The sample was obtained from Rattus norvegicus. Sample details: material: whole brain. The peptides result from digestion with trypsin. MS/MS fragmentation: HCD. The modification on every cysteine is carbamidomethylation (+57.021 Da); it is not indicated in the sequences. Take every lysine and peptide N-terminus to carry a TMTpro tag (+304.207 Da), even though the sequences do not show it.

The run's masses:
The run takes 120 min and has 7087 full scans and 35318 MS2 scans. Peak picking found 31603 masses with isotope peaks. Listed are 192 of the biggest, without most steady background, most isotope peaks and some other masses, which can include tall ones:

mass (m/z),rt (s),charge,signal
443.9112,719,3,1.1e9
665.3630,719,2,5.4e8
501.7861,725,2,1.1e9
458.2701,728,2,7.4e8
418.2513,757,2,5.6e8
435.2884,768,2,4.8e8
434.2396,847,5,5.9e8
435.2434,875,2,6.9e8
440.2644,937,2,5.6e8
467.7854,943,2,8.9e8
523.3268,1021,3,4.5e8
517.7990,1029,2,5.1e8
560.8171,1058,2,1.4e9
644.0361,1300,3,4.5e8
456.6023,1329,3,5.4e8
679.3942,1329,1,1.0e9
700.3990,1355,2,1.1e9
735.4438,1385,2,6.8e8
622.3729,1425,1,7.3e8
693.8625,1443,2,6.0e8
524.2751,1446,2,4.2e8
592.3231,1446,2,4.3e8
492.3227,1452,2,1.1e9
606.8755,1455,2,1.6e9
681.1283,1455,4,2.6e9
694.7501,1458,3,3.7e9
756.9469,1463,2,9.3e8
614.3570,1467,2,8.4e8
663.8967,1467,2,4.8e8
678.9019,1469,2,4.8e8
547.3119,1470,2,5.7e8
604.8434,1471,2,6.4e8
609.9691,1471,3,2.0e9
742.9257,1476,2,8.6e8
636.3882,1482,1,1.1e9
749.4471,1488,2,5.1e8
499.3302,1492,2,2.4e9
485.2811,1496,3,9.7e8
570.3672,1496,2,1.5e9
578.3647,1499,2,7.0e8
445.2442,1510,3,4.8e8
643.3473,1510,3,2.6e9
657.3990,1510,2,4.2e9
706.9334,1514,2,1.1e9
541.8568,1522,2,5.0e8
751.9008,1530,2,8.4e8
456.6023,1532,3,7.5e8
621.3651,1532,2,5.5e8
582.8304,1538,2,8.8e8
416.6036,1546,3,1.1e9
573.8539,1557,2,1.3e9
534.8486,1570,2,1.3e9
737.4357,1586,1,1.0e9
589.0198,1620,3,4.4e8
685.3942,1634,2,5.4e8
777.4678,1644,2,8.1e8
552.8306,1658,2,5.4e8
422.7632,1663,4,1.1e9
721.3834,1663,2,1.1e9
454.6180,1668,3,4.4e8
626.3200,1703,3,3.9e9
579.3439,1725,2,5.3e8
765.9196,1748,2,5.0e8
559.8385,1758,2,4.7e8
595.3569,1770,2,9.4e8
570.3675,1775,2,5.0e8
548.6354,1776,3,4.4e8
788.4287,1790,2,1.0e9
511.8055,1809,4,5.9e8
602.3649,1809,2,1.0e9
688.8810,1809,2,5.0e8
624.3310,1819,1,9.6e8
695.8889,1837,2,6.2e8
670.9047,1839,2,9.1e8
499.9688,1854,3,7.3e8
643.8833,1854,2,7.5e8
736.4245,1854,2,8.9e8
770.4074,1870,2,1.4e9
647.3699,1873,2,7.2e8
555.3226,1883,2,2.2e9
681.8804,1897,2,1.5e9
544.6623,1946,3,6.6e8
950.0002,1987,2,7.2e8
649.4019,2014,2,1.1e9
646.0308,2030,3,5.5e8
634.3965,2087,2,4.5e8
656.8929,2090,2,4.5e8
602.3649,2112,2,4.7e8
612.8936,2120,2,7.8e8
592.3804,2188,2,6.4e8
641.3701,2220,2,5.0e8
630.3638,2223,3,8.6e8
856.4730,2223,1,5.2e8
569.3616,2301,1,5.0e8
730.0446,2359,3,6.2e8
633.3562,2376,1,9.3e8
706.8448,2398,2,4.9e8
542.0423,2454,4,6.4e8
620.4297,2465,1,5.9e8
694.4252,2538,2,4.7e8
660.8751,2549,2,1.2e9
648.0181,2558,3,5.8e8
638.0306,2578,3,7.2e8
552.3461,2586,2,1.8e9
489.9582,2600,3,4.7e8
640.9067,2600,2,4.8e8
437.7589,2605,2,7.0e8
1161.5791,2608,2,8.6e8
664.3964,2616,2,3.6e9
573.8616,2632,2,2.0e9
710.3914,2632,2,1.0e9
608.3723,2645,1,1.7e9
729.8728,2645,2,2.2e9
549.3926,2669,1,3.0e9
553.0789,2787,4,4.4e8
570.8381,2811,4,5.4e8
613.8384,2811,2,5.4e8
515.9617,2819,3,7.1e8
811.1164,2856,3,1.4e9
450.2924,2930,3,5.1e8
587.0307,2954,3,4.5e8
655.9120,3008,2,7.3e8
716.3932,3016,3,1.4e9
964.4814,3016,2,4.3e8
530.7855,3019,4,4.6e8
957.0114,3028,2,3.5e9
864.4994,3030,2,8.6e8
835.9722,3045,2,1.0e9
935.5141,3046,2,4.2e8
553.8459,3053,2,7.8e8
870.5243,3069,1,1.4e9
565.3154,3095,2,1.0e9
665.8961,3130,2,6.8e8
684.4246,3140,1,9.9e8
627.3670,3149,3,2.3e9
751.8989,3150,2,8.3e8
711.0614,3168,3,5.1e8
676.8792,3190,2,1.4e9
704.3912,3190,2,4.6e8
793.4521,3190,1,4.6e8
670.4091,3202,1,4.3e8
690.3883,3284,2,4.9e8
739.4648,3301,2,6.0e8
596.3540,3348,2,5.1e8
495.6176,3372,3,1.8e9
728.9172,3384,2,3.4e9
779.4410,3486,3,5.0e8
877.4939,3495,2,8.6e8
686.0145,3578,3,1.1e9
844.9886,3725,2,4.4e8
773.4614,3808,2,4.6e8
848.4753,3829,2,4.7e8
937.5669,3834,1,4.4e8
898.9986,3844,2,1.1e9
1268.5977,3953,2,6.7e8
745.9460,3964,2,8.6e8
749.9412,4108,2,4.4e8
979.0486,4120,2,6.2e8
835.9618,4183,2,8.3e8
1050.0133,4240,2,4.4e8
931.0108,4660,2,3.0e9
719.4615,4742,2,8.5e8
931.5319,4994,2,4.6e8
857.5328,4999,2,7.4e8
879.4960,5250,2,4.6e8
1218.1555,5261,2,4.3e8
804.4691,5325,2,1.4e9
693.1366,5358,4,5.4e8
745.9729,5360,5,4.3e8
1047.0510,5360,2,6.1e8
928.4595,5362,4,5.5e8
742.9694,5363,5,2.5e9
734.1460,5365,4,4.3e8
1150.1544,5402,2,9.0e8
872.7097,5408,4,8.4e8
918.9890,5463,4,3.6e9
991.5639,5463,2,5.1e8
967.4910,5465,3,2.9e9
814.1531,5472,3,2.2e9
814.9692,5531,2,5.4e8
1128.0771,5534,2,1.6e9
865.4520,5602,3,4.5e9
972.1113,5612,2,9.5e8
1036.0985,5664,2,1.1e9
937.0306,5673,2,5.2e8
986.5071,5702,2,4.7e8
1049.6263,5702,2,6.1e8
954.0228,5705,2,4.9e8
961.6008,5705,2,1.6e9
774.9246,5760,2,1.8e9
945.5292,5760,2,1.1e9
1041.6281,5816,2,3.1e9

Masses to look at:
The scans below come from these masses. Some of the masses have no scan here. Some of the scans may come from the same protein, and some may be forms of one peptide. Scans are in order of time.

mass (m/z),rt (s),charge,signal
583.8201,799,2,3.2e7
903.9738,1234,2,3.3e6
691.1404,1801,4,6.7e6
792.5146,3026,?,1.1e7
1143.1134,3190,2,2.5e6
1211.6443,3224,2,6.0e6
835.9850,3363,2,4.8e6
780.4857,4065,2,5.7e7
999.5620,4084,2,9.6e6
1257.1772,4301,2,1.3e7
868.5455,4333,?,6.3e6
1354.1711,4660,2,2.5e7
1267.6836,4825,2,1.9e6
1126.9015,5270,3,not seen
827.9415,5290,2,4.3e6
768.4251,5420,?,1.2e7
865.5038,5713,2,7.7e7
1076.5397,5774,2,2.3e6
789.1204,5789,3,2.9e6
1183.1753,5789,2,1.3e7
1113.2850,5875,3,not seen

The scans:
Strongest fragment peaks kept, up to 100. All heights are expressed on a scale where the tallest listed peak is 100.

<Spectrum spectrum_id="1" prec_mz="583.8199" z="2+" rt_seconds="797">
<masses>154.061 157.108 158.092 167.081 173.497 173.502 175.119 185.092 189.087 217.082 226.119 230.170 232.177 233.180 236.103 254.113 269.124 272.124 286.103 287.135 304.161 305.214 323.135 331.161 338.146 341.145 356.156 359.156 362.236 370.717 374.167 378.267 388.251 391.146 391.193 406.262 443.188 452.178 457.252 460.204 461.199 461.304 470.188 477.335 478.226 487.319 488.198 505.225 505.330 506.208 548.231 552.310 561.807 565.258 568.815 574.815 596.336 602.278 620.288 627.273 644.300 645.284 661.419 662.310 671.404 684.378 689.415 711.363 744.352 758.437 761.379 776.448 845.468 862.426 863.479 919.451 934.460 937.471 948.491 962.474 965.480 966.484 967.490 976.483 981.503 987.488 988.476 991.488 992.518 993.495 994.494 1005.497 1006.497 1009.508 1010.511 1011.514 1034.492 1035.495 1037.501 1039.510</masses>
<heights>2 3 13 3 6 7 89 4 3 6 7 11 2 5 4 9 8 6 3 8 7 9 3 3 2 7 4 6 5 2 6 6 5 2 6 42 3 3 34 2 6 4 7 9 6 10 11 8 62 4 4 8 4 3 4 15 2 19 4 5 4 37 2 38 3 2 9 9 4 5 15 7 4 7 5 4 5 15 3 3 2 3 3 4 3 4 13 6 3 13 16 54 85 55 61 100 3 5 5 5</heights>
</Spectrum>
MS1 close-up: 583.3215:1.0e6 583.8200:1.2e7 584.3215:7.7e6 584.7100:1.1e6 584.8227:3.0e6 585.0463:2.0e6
Peaks accounted for:
157.108: y1-H2O
158.092: y1-NH3
175.119: y1
254.113: PSS-H2O internal
272.124: PSS internal
287.135: y2-NH3
304.161: y2
305.214: cleaved tag
359.156: PSSS internal
374.167: y3-NH3
378.267: a1
391.146: SSSE internal
391.193: y3
406.262: b1
461.199: y4-NH3
477.335: a2
478.226: y4
487.319: b2-H2O
488.198: PSSSE internal
505.330: b2
548.231: y5-NH3
565.258: y5
574.815: p-H2O²⁺
644.300: y6-H2O
645.284: y6-NH3
661.419: a4
662.310: y6
671.404: b4-H2O
689.415: b4
744.352: y7-NH3
758.437: b5-H2O
761.379: y7
776.448: b5
845.468: b6-H2O
863.479: b6
992.518: b7
Best match: TVPSSSER
Posterior probability: 99%
Protein: phosphatidylinositol-3,5-bisphosphate 3-phosphatase (Mtmr1, A0A8I5Y1D5)

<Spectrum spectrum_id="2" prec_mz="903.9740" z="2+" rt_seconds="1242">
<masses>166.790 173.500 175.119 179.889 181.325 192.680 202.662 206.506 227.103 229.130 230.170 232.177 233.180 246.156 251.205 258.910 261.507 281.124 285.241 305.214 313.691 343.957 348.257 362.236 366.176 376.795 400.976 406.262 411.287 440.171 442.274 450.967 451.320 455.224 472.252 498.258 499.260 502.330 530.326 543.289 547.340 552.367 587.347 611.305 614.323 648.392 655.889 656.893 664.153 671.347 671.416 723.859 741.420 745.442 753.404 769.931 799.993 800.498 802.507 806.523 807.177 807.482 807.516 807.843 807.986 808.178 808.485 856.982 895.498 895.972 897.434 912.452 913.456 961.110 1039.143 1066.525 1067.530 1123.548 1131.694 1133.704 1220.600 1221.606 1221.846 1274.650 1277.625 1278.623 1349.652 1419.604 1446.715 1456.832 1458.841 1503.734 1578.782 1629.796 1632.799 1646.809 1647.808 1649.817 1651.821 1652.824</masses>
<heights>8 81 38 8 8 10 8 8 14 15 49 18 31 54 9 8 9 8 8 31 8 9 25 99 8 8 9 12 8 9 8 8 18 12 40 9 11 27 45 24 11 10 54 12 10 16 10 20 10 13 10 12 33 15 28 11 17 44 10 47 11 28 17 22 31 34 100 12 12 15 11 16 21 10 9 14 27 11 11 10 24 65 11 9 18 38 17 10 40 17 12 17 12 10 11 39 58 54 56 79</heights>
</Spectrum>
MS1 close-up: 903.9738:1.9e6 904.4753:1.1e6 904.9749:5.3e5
Peaks accounted for:
175.119: y1
229.130: y2-NH3
246.156: y2
305.214: cleaved tag
362.236: b1
455.224: y4-NH3
472.252: y4
502.330: a3
530.326: b3
543.289: y5
587.347: b4
614.323: y6
671.347: y7
741.420: b6
895.498: b8
912.452: y10
1066.525: y12
1123.548: y13
1220.600: y14
1277.625: y15
Best match: GPAGPGPGPGSGAAPEAR
Posterior probability: 99%
Protein: Disks large-associated protein 3 (Dlgap3, P97838)

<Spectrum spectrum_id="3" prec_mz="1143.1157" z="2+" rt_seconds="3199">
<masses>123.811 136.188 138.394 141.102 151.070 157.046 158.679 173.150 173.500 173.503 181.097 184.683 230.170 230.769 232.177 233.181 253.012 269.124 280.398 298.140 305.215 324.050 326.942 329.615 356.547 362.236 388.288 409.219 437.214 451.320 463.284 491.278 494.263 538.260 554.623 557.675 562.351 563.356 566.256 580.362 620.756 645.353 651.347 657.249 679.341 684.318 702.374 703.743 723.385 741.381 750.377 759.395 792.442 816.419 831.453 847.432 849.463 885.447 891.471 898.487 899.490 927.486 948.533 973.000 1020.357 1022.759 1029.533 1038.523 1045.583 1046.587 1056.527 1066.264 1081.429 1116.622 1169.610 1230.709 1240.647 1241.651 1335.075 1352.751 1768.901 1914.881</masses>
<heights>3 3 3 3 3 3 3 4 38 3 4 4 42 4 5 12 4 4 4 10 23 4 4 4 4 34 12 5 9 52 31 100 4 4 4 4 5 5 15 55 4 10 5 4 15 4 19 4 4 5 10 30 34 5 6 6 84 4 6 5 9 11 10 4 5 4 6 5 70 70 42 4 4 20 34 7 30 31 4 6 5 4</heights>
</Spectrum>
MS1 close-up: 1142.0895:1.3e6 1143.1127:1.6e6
Peaks accounted for:
269.124: PGGG internal
298.140: PAE internal
305.215: cleaved tag
362.236: b1
437.214: PGGGPA internal
451.320: y1
463.284: a2
491.278: b2
562.351: y2-H2O
580.362: y2
645.353: b4
702.374: b5
741.381: b6-H2O
759.395: b6
792.442: y4
831.453: y5-H2O
849.463: y5
899.490: a8
927.486: b8
948.533: y6
1038.523: b9-H2O
1045.583: y7
1046.587: y7 13C
1056.527: b9
1116.622: y8
1169.610: b10
1240.647: b11
1241.651: b11 13C
Best match: GEPGGGPAELAPVGPDEK
Posterior probability: 99%
Protein: Forkhead box protein G1 (Foxg1, Q00939)

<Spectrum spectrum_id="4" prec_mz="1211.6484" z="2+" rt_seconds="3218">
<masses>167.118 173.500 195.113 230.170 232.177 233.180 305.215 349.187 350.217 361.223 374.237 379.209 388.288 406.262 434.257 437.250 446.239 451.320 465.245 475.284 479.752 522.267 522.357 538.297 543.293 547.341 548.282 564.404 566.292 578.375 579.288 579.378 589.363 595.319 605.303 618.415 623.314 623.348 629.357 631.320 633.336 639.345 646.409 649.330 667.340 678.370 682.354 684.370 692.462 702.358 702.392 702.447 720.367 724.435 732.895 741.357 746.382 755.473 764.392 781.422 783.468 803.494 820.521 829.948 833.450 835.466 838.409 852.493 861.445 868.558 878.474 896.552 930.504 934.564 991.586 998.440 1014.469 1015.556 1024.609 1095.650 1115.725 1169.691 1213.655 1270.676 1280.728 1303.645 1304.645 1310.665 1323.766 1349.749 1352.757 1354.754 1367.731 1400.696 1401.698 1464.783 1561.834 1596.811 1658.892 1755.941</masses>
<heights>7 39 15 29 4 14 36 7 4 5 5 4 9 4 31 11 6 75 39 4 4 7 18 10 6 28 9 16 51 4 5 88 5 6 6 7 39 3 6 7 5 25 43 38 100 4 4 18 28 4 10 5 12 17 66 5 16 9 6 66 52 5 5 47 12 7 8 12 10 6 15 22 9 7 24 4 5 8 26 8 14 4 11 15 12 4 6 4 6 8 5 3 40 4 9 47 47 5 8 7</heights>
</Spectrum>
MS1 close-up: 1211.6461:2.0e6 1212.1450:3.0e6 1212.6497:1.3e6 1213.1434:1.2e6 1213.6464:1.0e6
Peaks accounted for:
167.118: PP-CO internal
195.113: PP internal
305.215: cleaved tag
349.187: PPPG internal
437.250: a1
446.239: PPPPG internal
451.320: y1
465.245: b1
538.297: a2
543.293: PPPPPG internal
548.282: b2-H2O
564.404: y2
566.292: b2
639.345: a3
649.330: b3-H2O
667.340: b3
684.370: y9²⁺
724.435: y3
732.895: y10²⁺
746.382: b4-H2O
764.392: b4
781.422: y11²⁺
829.948: y12²⁺
833.450: a5
835.466: y4-NH3
852.493: y4
861.445: b5
878.474: y13²⁺
1015.556: y5
1213.655: y7
1270.676: y8
1367.731: y9
1464.783: y10
1561.834: y11
1658.892: y12
1755.941: y13
Best match: CTTPPPPPGPTYQCLK
Posterior probability: 90%
Protein: Plasminogen (Plg, Q01177)

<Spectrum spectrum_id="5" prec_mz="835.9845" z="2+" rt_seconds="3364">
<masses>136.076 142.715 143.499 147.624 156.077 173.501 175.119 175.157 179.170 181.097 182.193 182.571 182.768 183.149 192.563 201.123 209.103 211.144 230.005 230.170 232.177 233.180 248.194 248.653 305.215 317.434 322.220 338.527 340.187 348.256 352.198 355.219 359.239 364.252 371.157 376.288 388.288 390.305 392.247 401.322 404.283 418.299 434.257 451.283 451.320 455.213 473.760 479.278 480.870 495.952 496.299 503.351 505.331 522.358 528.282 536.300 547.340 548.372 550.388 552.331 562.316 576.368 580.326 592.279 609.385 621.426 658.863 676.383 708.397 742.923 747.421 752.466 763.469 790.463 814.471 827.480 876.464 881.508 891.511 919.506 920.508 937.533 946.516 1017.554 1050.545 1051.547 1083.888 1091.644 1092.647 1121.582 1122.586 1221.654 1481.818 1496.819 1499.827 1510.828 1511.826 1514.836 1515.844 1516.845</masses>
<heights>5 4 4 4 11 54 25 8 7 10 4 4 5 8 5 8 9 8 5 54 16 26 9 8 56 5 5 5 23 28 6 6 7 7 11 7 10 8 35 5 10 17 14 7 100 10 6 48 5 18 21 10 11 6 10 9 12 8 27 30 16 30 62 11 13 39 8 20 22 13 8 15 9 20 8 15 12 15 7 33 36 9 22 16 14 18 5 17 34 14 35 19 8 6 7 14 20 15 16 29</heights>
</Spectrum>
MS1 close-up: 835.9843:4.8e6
Peaks accounted for:
305.215: cleaved tag
340.187: PIE internal
364.252: a1
392.247: b1
451.283: a2
451.320: y1
479.278: b2
550.388: y2
552.331: a3
562.316: b3-H2O
580.326: b3
621.426: y3
752.466: y4
790.463: b5
827.480: p-NH3²⁺
881.508: y5
891.511: a6
919.506: b6
920.508: b6 13C
1050.545: b7
1051.547: b7 13C
1091.644: y7
1121.582: b8
Best match: SSTPIEMAVK
Posterior probability: 99%
Protein: CTP synthase 2 (Ctps2, Q5U2N0)

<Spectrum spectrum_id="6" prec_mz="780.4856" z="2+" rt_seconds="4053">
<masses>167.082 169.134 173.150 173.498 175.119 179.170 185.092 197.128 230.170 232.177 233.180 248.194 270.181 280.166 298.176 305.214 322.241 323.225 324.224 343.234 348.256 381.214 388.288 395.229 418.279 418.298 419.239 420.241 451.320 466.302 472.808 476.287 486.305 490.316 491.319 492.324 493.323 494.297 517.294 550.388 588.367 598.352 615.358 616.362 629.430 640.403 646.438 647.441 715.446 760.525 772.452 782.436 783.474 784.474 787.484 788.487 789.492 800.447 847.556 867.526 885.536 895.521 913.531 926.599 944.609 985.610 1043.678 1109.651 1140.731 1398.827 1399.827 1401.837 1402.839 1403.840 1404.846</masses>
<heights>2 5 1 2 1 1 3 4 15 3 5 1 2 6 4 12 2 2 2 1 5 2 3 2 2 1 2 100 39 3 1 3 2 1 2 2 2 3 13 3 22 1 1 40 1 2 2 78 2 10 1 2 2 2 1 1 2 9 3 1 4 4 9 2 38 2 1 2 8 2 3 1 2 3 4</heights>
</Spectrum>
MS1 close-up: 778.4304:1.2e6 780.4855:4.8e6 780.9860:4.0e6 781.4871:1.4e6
Peaks accounted for:
167.082: PS-H2O internal
169.134: PV-CO internal
185.092: PS internal
197.128: PV internal
280.166: PSL-H2O internal
298.176: PSL internal
305.214: cleaved tag
381.214: PVPS internal
395.229: PSLP internal
420.241: b1
451.320: y1
472.808: y6²⁺
494.297: PVPSL internal
517.294: b2
550.388: y2
588.367: a3
598.352: b3-H2O
616.362: b3
629.430: y3-H2O
647.441: y3
760.525: y4
772.452: a5
782.436: b5-H2O
800.447: b5
847.556: y5
885.536: a6
895.521: b6-H2O
913.531: b6
926.599: y6-H2O
944.609: y6
1043.678: y7
1109.651: b8
1140.731: y8
Best match: DPVPSLPVK
Posterior probability: 99%
Protein: NADH dehydrogenase [ubiquinone] 1 alpha subcomplex assembly factor 4 (Ndufaf4, Q9NQR8)

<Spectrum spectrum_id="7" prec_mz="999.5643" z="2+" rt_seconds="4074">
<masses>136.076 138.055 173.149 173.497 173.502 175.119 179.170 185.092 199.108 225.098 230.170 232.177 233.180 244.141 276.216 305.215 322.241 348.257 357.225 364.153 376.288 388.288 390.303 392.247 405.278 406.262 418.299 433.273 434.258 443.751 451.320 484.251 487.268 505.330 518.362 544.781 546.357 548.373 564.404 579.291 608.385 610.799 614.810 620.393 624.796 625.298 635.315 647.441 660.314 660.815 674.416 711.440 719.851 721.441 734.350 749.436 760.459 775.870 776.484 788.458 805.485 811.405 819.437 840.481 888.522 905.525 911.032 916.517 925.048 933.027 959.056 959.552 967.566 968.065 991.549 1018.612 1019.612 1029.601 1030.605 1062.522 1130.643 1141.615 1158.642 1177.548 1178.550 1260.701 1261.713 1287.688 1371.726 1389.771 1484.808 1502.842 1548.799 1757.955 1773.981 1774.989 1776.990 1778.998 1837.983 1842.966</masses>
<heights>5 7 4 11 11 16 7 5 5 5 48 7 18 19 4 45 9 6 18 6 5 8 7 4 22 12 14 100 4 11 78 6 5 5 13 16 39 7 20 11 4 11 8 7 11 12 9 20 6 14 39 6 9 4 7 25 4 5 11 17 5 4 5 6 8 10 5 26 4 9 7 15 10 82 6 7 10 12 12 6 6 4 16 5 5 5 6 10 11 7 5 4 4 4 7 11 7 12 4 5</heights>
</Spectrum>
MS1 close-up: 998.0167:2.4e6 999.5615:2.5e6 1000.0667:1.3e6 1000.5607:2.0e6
Peaks accounted for:
305.215: cleaved tag
405.278: a1
433.273: b1
451.320: y1
484.251: IQNQ internal
518.362: a2
546.357: b2
564.404: y2
647.441: y3-CH4SO
674.416: b3
711.440: y3
760.459: a4
776.484: y4-CH4SO
788.458: b4
840.481: y4
888.522: a5
905.525: y5-CH4SO
916.517: b5
967.566: p-CH4SO²⁺
1018.612: y6-CH4SO
1029.601: b6
1030.605: b6 13C
1130.643: a7
1141.615: b7-NH3
1158.642: b7
1287.688: b8
Best match: QIQNQLEEM(+15.99)LK
Posterior probability: 99%
Protein: BAR/IMD domain-containing adapter protein 2 (Baiap2, Q6GMN2)

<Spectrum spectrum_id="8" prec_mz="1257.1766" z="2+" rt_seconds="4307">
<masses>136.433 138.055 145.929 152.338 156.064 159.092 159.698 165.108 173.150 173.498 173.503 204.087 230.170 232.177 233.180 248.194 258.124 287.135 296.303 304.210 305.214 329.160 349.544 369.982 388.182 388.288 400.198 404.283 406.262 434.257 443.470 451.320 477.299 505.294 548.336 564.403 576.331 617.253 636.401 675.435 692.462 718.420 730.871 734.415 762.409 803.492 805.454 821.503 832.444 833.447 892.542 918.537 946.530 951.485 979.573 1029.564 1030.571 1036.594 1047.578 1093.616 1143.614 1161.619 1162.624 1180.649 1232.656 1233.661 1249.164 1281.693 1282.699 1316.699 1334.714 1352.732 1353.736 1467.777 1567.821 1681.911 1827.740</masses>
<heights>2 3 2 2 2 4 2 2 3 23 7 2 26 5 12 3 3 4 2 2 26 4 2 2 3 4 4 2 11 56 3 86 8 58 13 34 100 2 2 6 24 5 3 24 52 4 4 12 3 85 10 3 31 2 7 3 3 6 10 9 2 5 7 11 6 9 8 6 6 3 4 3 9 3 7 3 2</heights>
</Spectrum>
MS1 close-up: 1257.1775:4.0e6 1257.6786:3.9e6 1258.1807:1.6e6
Peaks accounted for:
159.092: imm(W)
258.124: AW internal
287.135: TNA internal
305.214: cleaved tag
329.160: AAW internal
388.182: TNAT internal
400.198: AAWA internal
406.262: a1
434.257: b1
451.320: y1
477.299: a2
505.294: b2
548.336: a3
564.403: y2
576.331: b3
675.435: y3-NH3
692.462: y3
734.415: a4
762.409: b4
803.492: y4-H2O
805.454: a5
821.503: y4
832.444: y14-NH3²⁺
833.447: b5
892.542: y5
918.537: a6
946.530: b6
979.573: y6
1029.564: b7-H2O
1030.571: b7-H2O 13C
1036.594: y7
1047.578: b7
1093.616: y8
1143.614: b8-H2O
1161.619: b8
1162.624: b8 13C
1180.649: y9
1232.656: b9
1233.661: b9 13C
1281.693: y10
1282.699: y10 13C
1334.714: y11-H2O
1352.732: y11
1567.821: y13
Best match: EAAWAITNATSGGSAEQIK
Posterior probability: 99%
Protein: Importin subunit alpha-5 (Kpna1, P83953)

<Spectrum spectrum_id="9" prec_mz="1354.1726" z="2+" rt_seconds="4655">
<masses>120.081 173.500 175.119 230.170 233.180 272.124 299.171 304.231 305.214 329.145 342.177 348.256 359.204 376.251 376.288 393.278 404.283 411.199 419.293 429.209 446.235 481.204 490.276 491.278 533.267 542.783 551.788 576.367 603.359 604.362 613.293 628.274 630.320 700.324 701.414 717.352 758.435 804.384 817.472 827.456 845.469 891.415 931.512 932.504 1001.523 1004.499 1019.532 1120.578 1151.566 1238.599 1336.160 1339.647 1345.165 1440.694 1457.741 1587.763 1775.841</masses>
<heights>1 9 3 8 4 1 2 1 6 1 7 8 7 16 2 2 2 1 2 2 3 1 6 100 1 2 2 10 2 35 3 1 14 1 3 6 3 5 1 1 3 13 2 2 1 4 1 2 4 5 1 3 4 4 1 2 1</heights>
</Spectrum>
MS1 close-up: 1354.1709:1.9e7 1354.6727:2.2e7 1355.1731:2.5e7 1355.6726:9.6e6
Peaks accounted for:
120.081: imm(F)
175.119: y1
272.124: SSP internal
305.214: cleaved tag
329.145: PGSS internal
342.177: y3-NH3
348.256: a1
359.204: y3
376.251: b1
429.209: y4-NH3
446.235: y4
491.278: b2
533.267: y5
576.367: a3
604.362: b3
613.293: y6-NH3
630.320: y6
700.324: y7-NH3
701.414: b4
717.352: y7
758.435: b5
804.384: y8
817.472: a6
827.456: b6-H2O
845.469: b6
891.415: y9
932.504: b7
1001.523: b8-H2O
1004.499: y10
1019.532: b8
1120.578: b9
1151.566: y11
1238.599: y12
1339.647: y13
1345.165: p-H2O²⁺
1440.694: y14
1587.763: y15
1775.841: y17
Best match: ADLPGSSSTFTTSFISSSPSSPSR
Posterior probability: 99%
Protein: Sorbin and SH3 domain-containing protein 2 (Sorbs2, O35413)

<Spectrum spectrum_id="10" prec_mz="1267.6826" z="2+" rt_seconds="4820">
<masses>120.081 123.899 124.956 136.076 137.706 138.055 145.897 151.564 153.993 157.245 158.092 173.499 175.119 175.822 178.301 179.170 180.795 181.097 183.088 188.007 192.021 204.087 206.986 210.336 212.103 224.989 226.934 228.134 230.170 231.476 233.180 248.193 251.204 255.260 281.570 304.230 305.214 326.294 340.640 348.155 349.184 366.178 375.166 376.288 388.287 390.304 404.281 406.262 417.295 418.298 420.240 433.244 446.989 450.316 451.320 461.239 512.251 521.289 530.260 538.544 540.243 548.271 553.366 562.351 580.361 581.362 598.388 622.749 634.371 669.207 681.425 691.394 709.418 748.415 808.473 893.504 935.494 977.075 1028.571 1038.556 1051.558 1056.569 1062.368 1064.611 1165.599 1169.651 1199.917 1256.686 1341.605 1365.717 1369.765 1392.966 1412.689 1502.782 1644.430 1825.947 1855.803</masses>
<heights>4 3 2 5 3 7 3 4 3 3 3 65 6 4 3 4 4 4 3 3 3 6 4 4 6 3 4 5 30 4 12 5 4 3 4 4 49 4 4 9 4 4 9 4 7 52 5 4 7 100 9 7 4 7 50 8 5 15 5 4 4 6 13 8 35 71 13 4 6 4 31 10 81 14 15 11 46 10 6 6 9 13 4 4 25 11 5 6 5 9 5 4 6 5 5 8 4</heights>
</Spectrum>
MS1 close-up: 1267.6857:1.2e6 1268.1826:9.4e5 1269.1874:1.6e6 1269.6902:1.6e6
Peaks accounted for:
136.076: imm(Y)
228.134: IN internal
305.214: cleaved tag
348.155: PSY internal
390.304: a1
418.298: b1
451.320: y1
461.239: PSYL internal
548.271: PSYLS internal
553.366: a2
562.351: y2-H2O
580.361: y2
581.362: b2
681.425: a3
691.394: y3-H2O
709.418: b3
808.473: y4
893.504: b5
1028.571: a6
1038.556: b6-H2O
1051.558: y6
1056.569: b6
1165.599: y7
1169.651: b7
1256.686: b8
1365.717: y9
1369.765: b9
Best match: IYQPSYLSINNEVEEK
Posterior probability: 99%
Protein: mitogen-activated protein kinase kinase kinase (Map3k5, A0A8I6AEL0)

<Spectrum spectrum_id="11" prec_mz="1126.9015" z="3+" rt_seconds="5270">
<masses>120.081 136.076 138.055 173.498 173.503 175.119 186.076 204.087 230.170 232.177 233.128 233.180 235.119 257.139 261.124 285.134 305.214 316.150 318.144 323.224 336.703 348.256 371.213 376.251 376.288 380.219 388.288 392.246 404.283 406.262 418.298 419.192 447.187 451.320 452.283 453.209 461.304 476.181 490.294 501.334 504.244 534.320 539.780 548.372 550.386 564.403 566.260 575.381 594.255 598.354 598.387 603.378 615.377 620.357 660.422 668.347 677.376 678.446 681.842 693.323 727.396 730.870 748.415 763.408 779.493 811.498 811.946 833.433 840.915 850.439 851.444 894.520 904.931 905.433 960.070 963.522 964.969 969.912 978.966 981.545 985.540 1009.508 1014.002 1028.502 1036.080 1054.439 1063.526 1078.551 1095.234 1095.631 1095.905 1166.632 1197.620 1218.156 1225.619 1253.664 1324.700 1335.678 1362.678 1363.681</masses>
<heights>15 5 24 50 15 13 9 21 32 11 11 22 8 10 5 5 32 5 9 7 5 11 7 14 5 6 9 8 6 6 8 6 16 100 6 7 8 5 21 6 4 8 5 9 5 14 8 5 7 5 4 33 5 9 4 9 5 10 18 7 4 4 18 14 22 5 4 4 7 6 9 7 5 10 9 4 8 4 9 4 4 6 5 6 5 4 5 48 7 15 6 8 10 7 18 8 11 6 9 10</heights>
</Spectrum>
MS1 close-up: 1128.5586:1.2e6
Peaks accounted for:
120.081: imm(F)
136.076: imm(Y)
305.214: cleaved tag
316.150: SLD internal
318.144: PYG internal
348.256: a1
376.251: b1
447.187: PYGE internal
451.320: y1
476.181: CSLD internal
490.294: b2
564.403: y2
575.381: a3
594.255: PYGEF internal
603.378: b3
678.446: y3
681.842: b9²⁺
693.323: PYGEFV internal
763.408: b4
779.493: y4
850.439: b5
894.520: y5
904.931: b13²⁺
905.433: b13²⁺ 13C
963.522: b6
1063.526: b16²⁺
1078.551: b7
1166.632: y8
1197.620: a8
1225.619: b8
1253.664: y9
1324.700: y10
1362.678: b9
1363.681: b9 13C
Best match: ANICSLDFHPYGEFVASGSQDTNIK
Posterior probability: 99%
Protein: Katanin p80 WD40 repeat-containing subunit B1 (Katnb1, A0A0G2JX20)

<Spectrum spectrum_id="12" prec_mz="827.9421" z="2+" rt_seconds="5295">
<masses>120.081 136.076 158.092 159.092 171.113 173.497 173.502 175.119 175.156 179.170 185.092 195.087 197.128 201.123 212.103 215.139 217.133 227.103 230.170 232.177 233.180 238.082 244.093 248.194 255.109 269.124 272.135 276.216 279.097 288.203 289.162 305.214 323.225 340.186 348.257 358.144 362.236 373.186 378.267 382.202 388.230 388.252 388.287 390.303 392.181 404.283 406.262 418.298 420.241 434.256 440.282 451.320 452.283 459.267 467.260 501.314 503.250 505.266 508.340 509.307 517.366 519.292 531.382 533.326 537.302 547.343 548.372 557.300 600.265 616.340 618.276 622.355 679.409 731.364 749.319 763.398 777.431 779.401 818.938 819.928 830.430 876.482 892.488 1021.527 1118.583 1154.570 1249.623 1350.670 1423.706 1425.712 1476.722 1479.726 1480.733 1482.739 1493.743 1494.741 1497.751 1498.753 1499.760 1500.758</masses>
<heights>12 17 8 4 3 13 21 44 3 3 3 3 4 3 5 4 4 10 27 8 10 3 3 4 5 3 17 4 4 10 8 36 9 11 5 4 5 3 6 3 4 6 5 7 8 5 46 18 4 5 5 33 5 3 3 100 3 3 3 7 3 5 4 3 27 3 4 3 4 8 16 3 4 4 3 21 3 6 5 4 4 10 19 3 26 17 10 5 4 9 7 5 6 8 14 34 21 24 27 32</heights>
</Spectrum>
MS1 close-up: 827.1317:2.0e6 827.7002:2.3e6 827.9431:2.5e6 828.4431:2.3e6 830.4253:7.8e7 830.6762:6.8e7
Peaks accounted for:
136.076: imm(Y)
158.092: y1-NH3
175.119: y1
272.135: y2-NH3
289.162: y2
305.214: cleaved tag
340.186: PEL internal
358.144: MPE internal
378.267: a1
388.230: y3
392.181: LYD internal
406.262: b1
501.314: y4
503.250: PELY internal
505.266: LYDL internal
509.307: a2
519.292: b2-H2O
537.302: b2
616.340: y5
618.276: PELYD internal
731.364: PELYDL internal
763.398: b4
779.401: y6
818.938: p-H2O²⁺
876.482: b5
892.488: y7
1021.527: y8
1118.583: y9
1154.570: b7
1249.623: y10
Best match: TMPELYDLVNR
Posterior probability: 99%
Protein: Tissue alpha-L-fucosidase (Fuca1, P17164)

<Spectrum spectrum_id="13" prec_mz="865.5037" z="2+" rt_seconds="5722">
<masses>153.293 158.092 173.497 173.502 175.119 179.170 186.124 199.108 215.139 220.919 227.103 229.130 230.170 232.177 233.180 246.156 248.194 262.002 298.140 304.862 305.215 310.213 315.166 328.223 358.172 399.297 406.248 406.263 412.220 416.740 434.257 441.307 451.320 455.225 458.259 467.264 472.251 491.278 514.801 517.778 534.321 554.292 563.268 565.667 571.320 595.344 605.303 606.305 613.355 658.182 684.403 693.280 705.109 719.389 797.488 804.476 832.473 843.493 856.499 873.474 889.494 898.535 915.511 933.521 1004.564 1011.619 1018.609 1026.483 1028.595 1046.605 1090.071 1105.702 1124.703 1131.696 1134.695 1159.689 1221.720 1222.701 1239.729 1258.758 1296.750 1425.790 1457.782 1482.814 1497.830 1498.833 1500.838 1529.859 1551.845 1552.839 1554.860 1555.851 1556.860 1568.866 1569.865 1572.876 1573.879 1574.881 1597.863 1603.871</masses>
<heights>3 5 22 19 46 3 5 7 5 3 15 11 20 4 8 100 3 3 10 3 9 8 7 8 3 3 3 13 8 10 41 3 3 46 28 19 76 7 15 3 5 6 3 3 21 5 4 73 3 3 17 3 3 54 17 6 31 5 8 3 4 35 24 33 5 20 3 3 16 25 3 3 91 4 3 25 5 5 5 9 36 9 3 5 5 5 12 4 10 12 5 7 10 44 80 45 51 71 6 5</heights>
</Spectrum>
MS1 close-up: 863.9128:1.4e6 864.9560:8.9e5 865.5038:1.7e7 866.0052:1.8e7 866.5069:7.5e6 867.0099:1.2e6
Peaks accounted for:
158.092: y1-NH3
175.119: y1
199.108: PE-CO internal
215.139: IT internal
227.103: PE internal
229.130: y2-NH3
246.156: y2
298.140: PEA internal
305.215: cleaved tag
310.213: LVP internal
328.223: LIT internal
358.172: y3-NH3
406.263: a1
434.257: b1
441.307: LITL internal
455.225: y4-NH3
472.251: y4
491.278: b2
554.292: y5-NH3
571.320: y5
606.305: b3
684.403: y6
719.389: b4
797.488: y7
804.476: a5
832.473: b5
856.499: p-H2O²⁺
898.535: y8
915.511: b6-H2O
933.521: b6
1011.619: y9
1018.609: a7
1028.595: b7-H2O
1046.605: b7
1124.703: y10
1131.696: a8
1159.689: b8
1221.720: y11-H2O
1222.701: y11-NH3
1239.729: y11
1258.758: b9
1296.750: y12
Best match: EGDLITLLVPEAR
Posterior probability: 99%
Protein: BAR/IMD domain-containing adapter protein 2 (Baiap2, Q6GMN2)

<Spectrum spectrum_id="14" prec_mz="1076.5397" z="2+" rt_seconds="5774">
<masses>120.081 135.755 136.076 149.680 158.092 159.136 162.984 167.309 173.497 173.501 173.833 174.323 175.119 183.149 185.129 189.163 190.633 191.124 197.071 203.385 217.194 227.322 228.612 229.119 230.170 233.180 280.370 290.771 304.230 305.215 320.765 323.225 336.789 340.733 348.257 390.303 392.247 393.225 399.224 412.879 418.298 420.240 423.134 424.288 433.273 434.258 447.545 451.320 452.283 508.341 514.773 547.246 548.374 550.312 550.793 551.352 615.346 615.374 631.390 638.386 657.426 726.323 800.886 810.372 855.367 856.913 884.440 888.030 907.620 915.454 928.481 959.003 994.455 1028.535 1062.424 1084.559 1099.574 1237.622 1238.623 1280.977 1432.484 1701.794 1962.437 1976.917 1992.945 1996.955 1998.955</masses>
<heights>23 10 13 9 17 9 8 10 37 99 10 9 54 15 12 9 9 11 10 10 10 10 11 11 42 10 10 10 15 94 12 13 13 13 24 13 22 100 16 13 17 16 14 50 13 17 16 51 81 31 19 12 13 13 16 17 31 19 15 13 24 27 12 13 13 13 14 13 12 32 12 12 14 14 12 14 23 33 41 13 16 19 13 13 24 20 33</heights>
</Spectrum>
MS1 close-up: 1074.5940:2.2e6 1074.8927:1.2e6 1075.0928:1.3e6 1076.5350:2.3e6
Peaks accounted for:
120.081: imm(F)
136.076: imm(Y)
158.092: y1-NH3
175.119: y1
305.215: cleaved tag
393.225: y3
399.224: DIAV internal
424.288: a1
452.283: b1
615.346: b2
726.323: y6
855.367: y7
915.454: b5
1028.535: b6
1099.574: b7
1237.622: y11
1238.623: y11 13C
Best match: FYNADIAVVEMSDAFR
Posterior probability: 99%
Protein: mitogen-activated protein kinase kinase kinase (Map3k5, A0A8I6AEL0)

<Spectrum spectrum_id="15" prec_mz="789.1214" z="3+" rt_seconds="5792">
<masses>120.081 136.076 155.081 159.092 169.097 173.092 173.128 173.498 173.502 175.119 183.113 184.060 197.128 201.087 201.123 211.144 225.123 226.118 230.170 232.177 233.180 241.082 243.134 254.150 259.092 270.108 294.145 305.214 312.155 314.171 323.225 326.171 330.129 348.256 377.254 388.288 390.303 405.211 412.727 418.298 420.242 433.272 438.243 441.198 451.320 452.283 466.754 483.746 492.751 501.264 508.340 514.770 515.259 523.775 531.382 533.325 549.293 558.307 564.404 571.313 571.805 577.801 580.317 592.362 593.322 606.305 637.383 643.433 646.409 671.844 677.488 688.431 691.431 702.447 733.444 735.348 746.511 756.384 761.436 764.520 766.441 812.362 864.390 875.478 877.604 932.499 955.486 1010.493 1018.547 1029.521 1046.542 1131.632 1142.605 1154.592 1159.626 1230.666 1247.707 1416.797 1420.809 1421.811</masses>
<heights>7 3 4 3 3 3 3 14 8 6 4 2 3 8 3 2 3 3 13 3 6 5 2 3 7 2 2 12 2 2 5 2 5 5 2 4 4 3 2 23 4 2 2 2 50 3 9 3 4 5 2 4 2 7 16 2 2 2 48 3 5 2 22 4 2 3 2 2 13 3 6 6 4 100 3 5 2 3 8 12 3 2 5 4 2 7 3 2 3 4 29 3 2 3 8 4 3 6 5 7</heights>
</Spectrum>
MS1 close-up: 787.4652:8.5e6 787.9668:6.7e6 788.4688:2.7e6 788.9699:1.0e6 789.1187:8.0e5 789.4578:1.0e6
Peaks accounted for:
305.214: cleaved tag
314.171: IAE internal
330.129: AEE internal
390.303: a1
418.298: b1
451.320: y1
531.382: b2
564.404: y2
646.409: b3
677.488: y3
733.444: a4
746.511: y4-H2O
761.436: b4
764.520: y4
875.478: b5
877.604: y5
932.499: b6
1018.547: a7
1029.521: b7-NH3
1046.542: b7
1131.632: a8
1142.605: b8-NH3
1159.626: b8
1230.666: b9
Best match: LLDDNGNIAEELSILK
Posterior probability: 99%
Protein: Selenoprotein F (Selenof, Q923V8)

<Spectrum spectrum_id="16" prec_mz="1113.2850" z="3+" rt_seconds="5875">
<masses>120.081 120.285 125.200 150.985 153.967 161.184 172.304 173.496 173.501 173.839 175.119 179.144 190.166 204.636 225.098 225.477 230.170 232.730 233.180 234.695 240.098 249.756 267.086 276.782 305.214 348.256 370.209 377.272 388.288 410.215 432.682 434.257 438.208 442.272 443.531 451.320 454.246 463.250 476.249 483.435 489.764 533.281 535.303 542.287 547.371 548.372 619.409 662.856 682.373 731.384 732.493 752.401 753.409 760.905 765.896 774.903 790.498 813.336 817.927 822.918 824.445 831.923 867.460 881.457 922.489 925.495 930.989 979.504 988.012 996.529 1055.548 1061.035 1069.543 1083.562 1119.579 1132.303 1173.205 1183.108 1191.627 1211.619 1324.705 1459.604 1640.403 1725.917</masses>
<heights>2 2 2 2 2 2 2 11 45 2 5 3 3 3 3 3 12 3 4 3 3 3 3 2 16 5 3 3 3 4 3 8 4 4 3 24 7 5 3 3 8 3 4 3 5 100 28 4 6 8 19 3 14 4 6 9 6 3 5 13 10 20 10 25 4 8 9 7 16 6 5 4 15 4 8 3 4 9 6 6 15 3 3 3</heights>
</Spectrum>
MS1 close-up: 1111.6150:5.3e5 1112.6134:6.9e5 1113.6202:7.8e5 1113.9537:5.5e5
Peaks accounted for:
120.081: imm(F)
225.098: HS internal
305.214: cleaved tag
370.209: QQI internal
434.257: b1
438.208: HSNV internal
451.320: y1
476.249: VVNY internal
535.303: b2
548.372: y2
619.409: y3
682.373: b3
731.384: b11²⁺
732.493: y4
753.409: b4
765.896: b12-H2O²⁺
774.903: b12²⁺
822.918: b13-H2O²⁺
824.445: b5
831.923: b13²⁺
881.457: b14²⁺
925.495: b6
930.989: b15²⁺
979.504: b16-NH3²⁺
988.012: b16²⁺
996.529: b7
1061.035: b17-NH3²⁺
1069.543: b17²⁺
1083.562: b8
1183.108: b19²⁺
1211.619: b9
1324.705: b10
Best match: ETFAATASQLHSNVVNYVQQILAPK
Posterior probability: 99%
Protein: Aminopeptidase B (Rnpep, Q6P7D2)

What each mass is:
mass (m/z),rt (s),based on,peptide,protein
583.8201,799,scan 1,TVPSSSER,Mtmr1
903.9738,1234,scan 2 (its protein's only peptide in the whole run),GPAGPGPGPGSGAAPEAR,Dlgap3 (rests on one peptide)
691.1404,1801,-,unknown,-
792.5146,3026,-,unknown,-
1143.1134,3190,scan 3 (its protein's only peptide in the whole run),GEPGGGPAELAPVGPDEK,Foxg1 (rests on one peptide)
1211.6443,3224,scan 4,CTTPPPPPGPTYQCLK,Plg
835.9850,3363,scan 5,SSTPIEMAVK,Ctps2
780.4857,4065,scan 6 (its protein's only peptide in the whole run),DPVPSLPVK,Ndufaf4 (rests on one peptide)
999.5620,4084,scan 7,QIQNQLEEM(+15.99)LK,Baiap2
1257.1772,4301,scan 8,EAAWAITNATSGGSAEQIK,Kpna1
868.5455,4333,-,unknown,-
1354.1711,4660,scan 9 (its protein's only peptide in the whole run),ADLPGSSSTFTTSFISSSPSSPSR,Sorbs2 (rests on one peptide)
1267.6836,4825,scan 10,IYQPSYLSINNEVEEK,Map3k5
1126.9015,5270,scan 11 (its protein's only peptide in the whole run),ANICSLDFHPYGEFVASGSQDTNIK,Katnb1 (rests on one peptide)
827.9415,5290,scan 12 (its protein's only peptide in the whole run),TMPELYDLVNR,Fuca1 (rests on one peptide)
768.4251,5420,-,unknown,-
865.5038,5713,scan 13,EGDLITLLVPEAR,Baiap2
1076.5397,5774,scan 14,FYNADIAVVEMSDAFR,Map3k5
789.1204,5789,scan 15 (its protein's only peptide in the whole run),LLDDNGNIAEELSILK,Selenof (rests on one peptide)
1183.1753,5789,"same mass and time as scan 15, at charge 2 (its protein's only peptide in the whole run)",LLDDNGNIAEELSILK,Selenof (rests on one peptide)
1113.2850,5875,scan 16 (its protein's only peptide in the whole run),ETFAATASQLHSNVVNYVQQILAPK,Rnpep (rests on one peptide)

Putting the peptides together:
- Scans 7 and 13: 2 peptides of BAR/IMD domain-containing adapter protein 2 (Baiap2, Q6GMN2). These scans cover residues 85-95 and 399-411 of its 535 residues.
- Scans 10 and 14: 2 peptides of mitogen-activated protein kinase kinase kinase (Map3k5, A0A8I6AEL0). These scans cover residues 153-168 and 576-591 of its 1381 residues.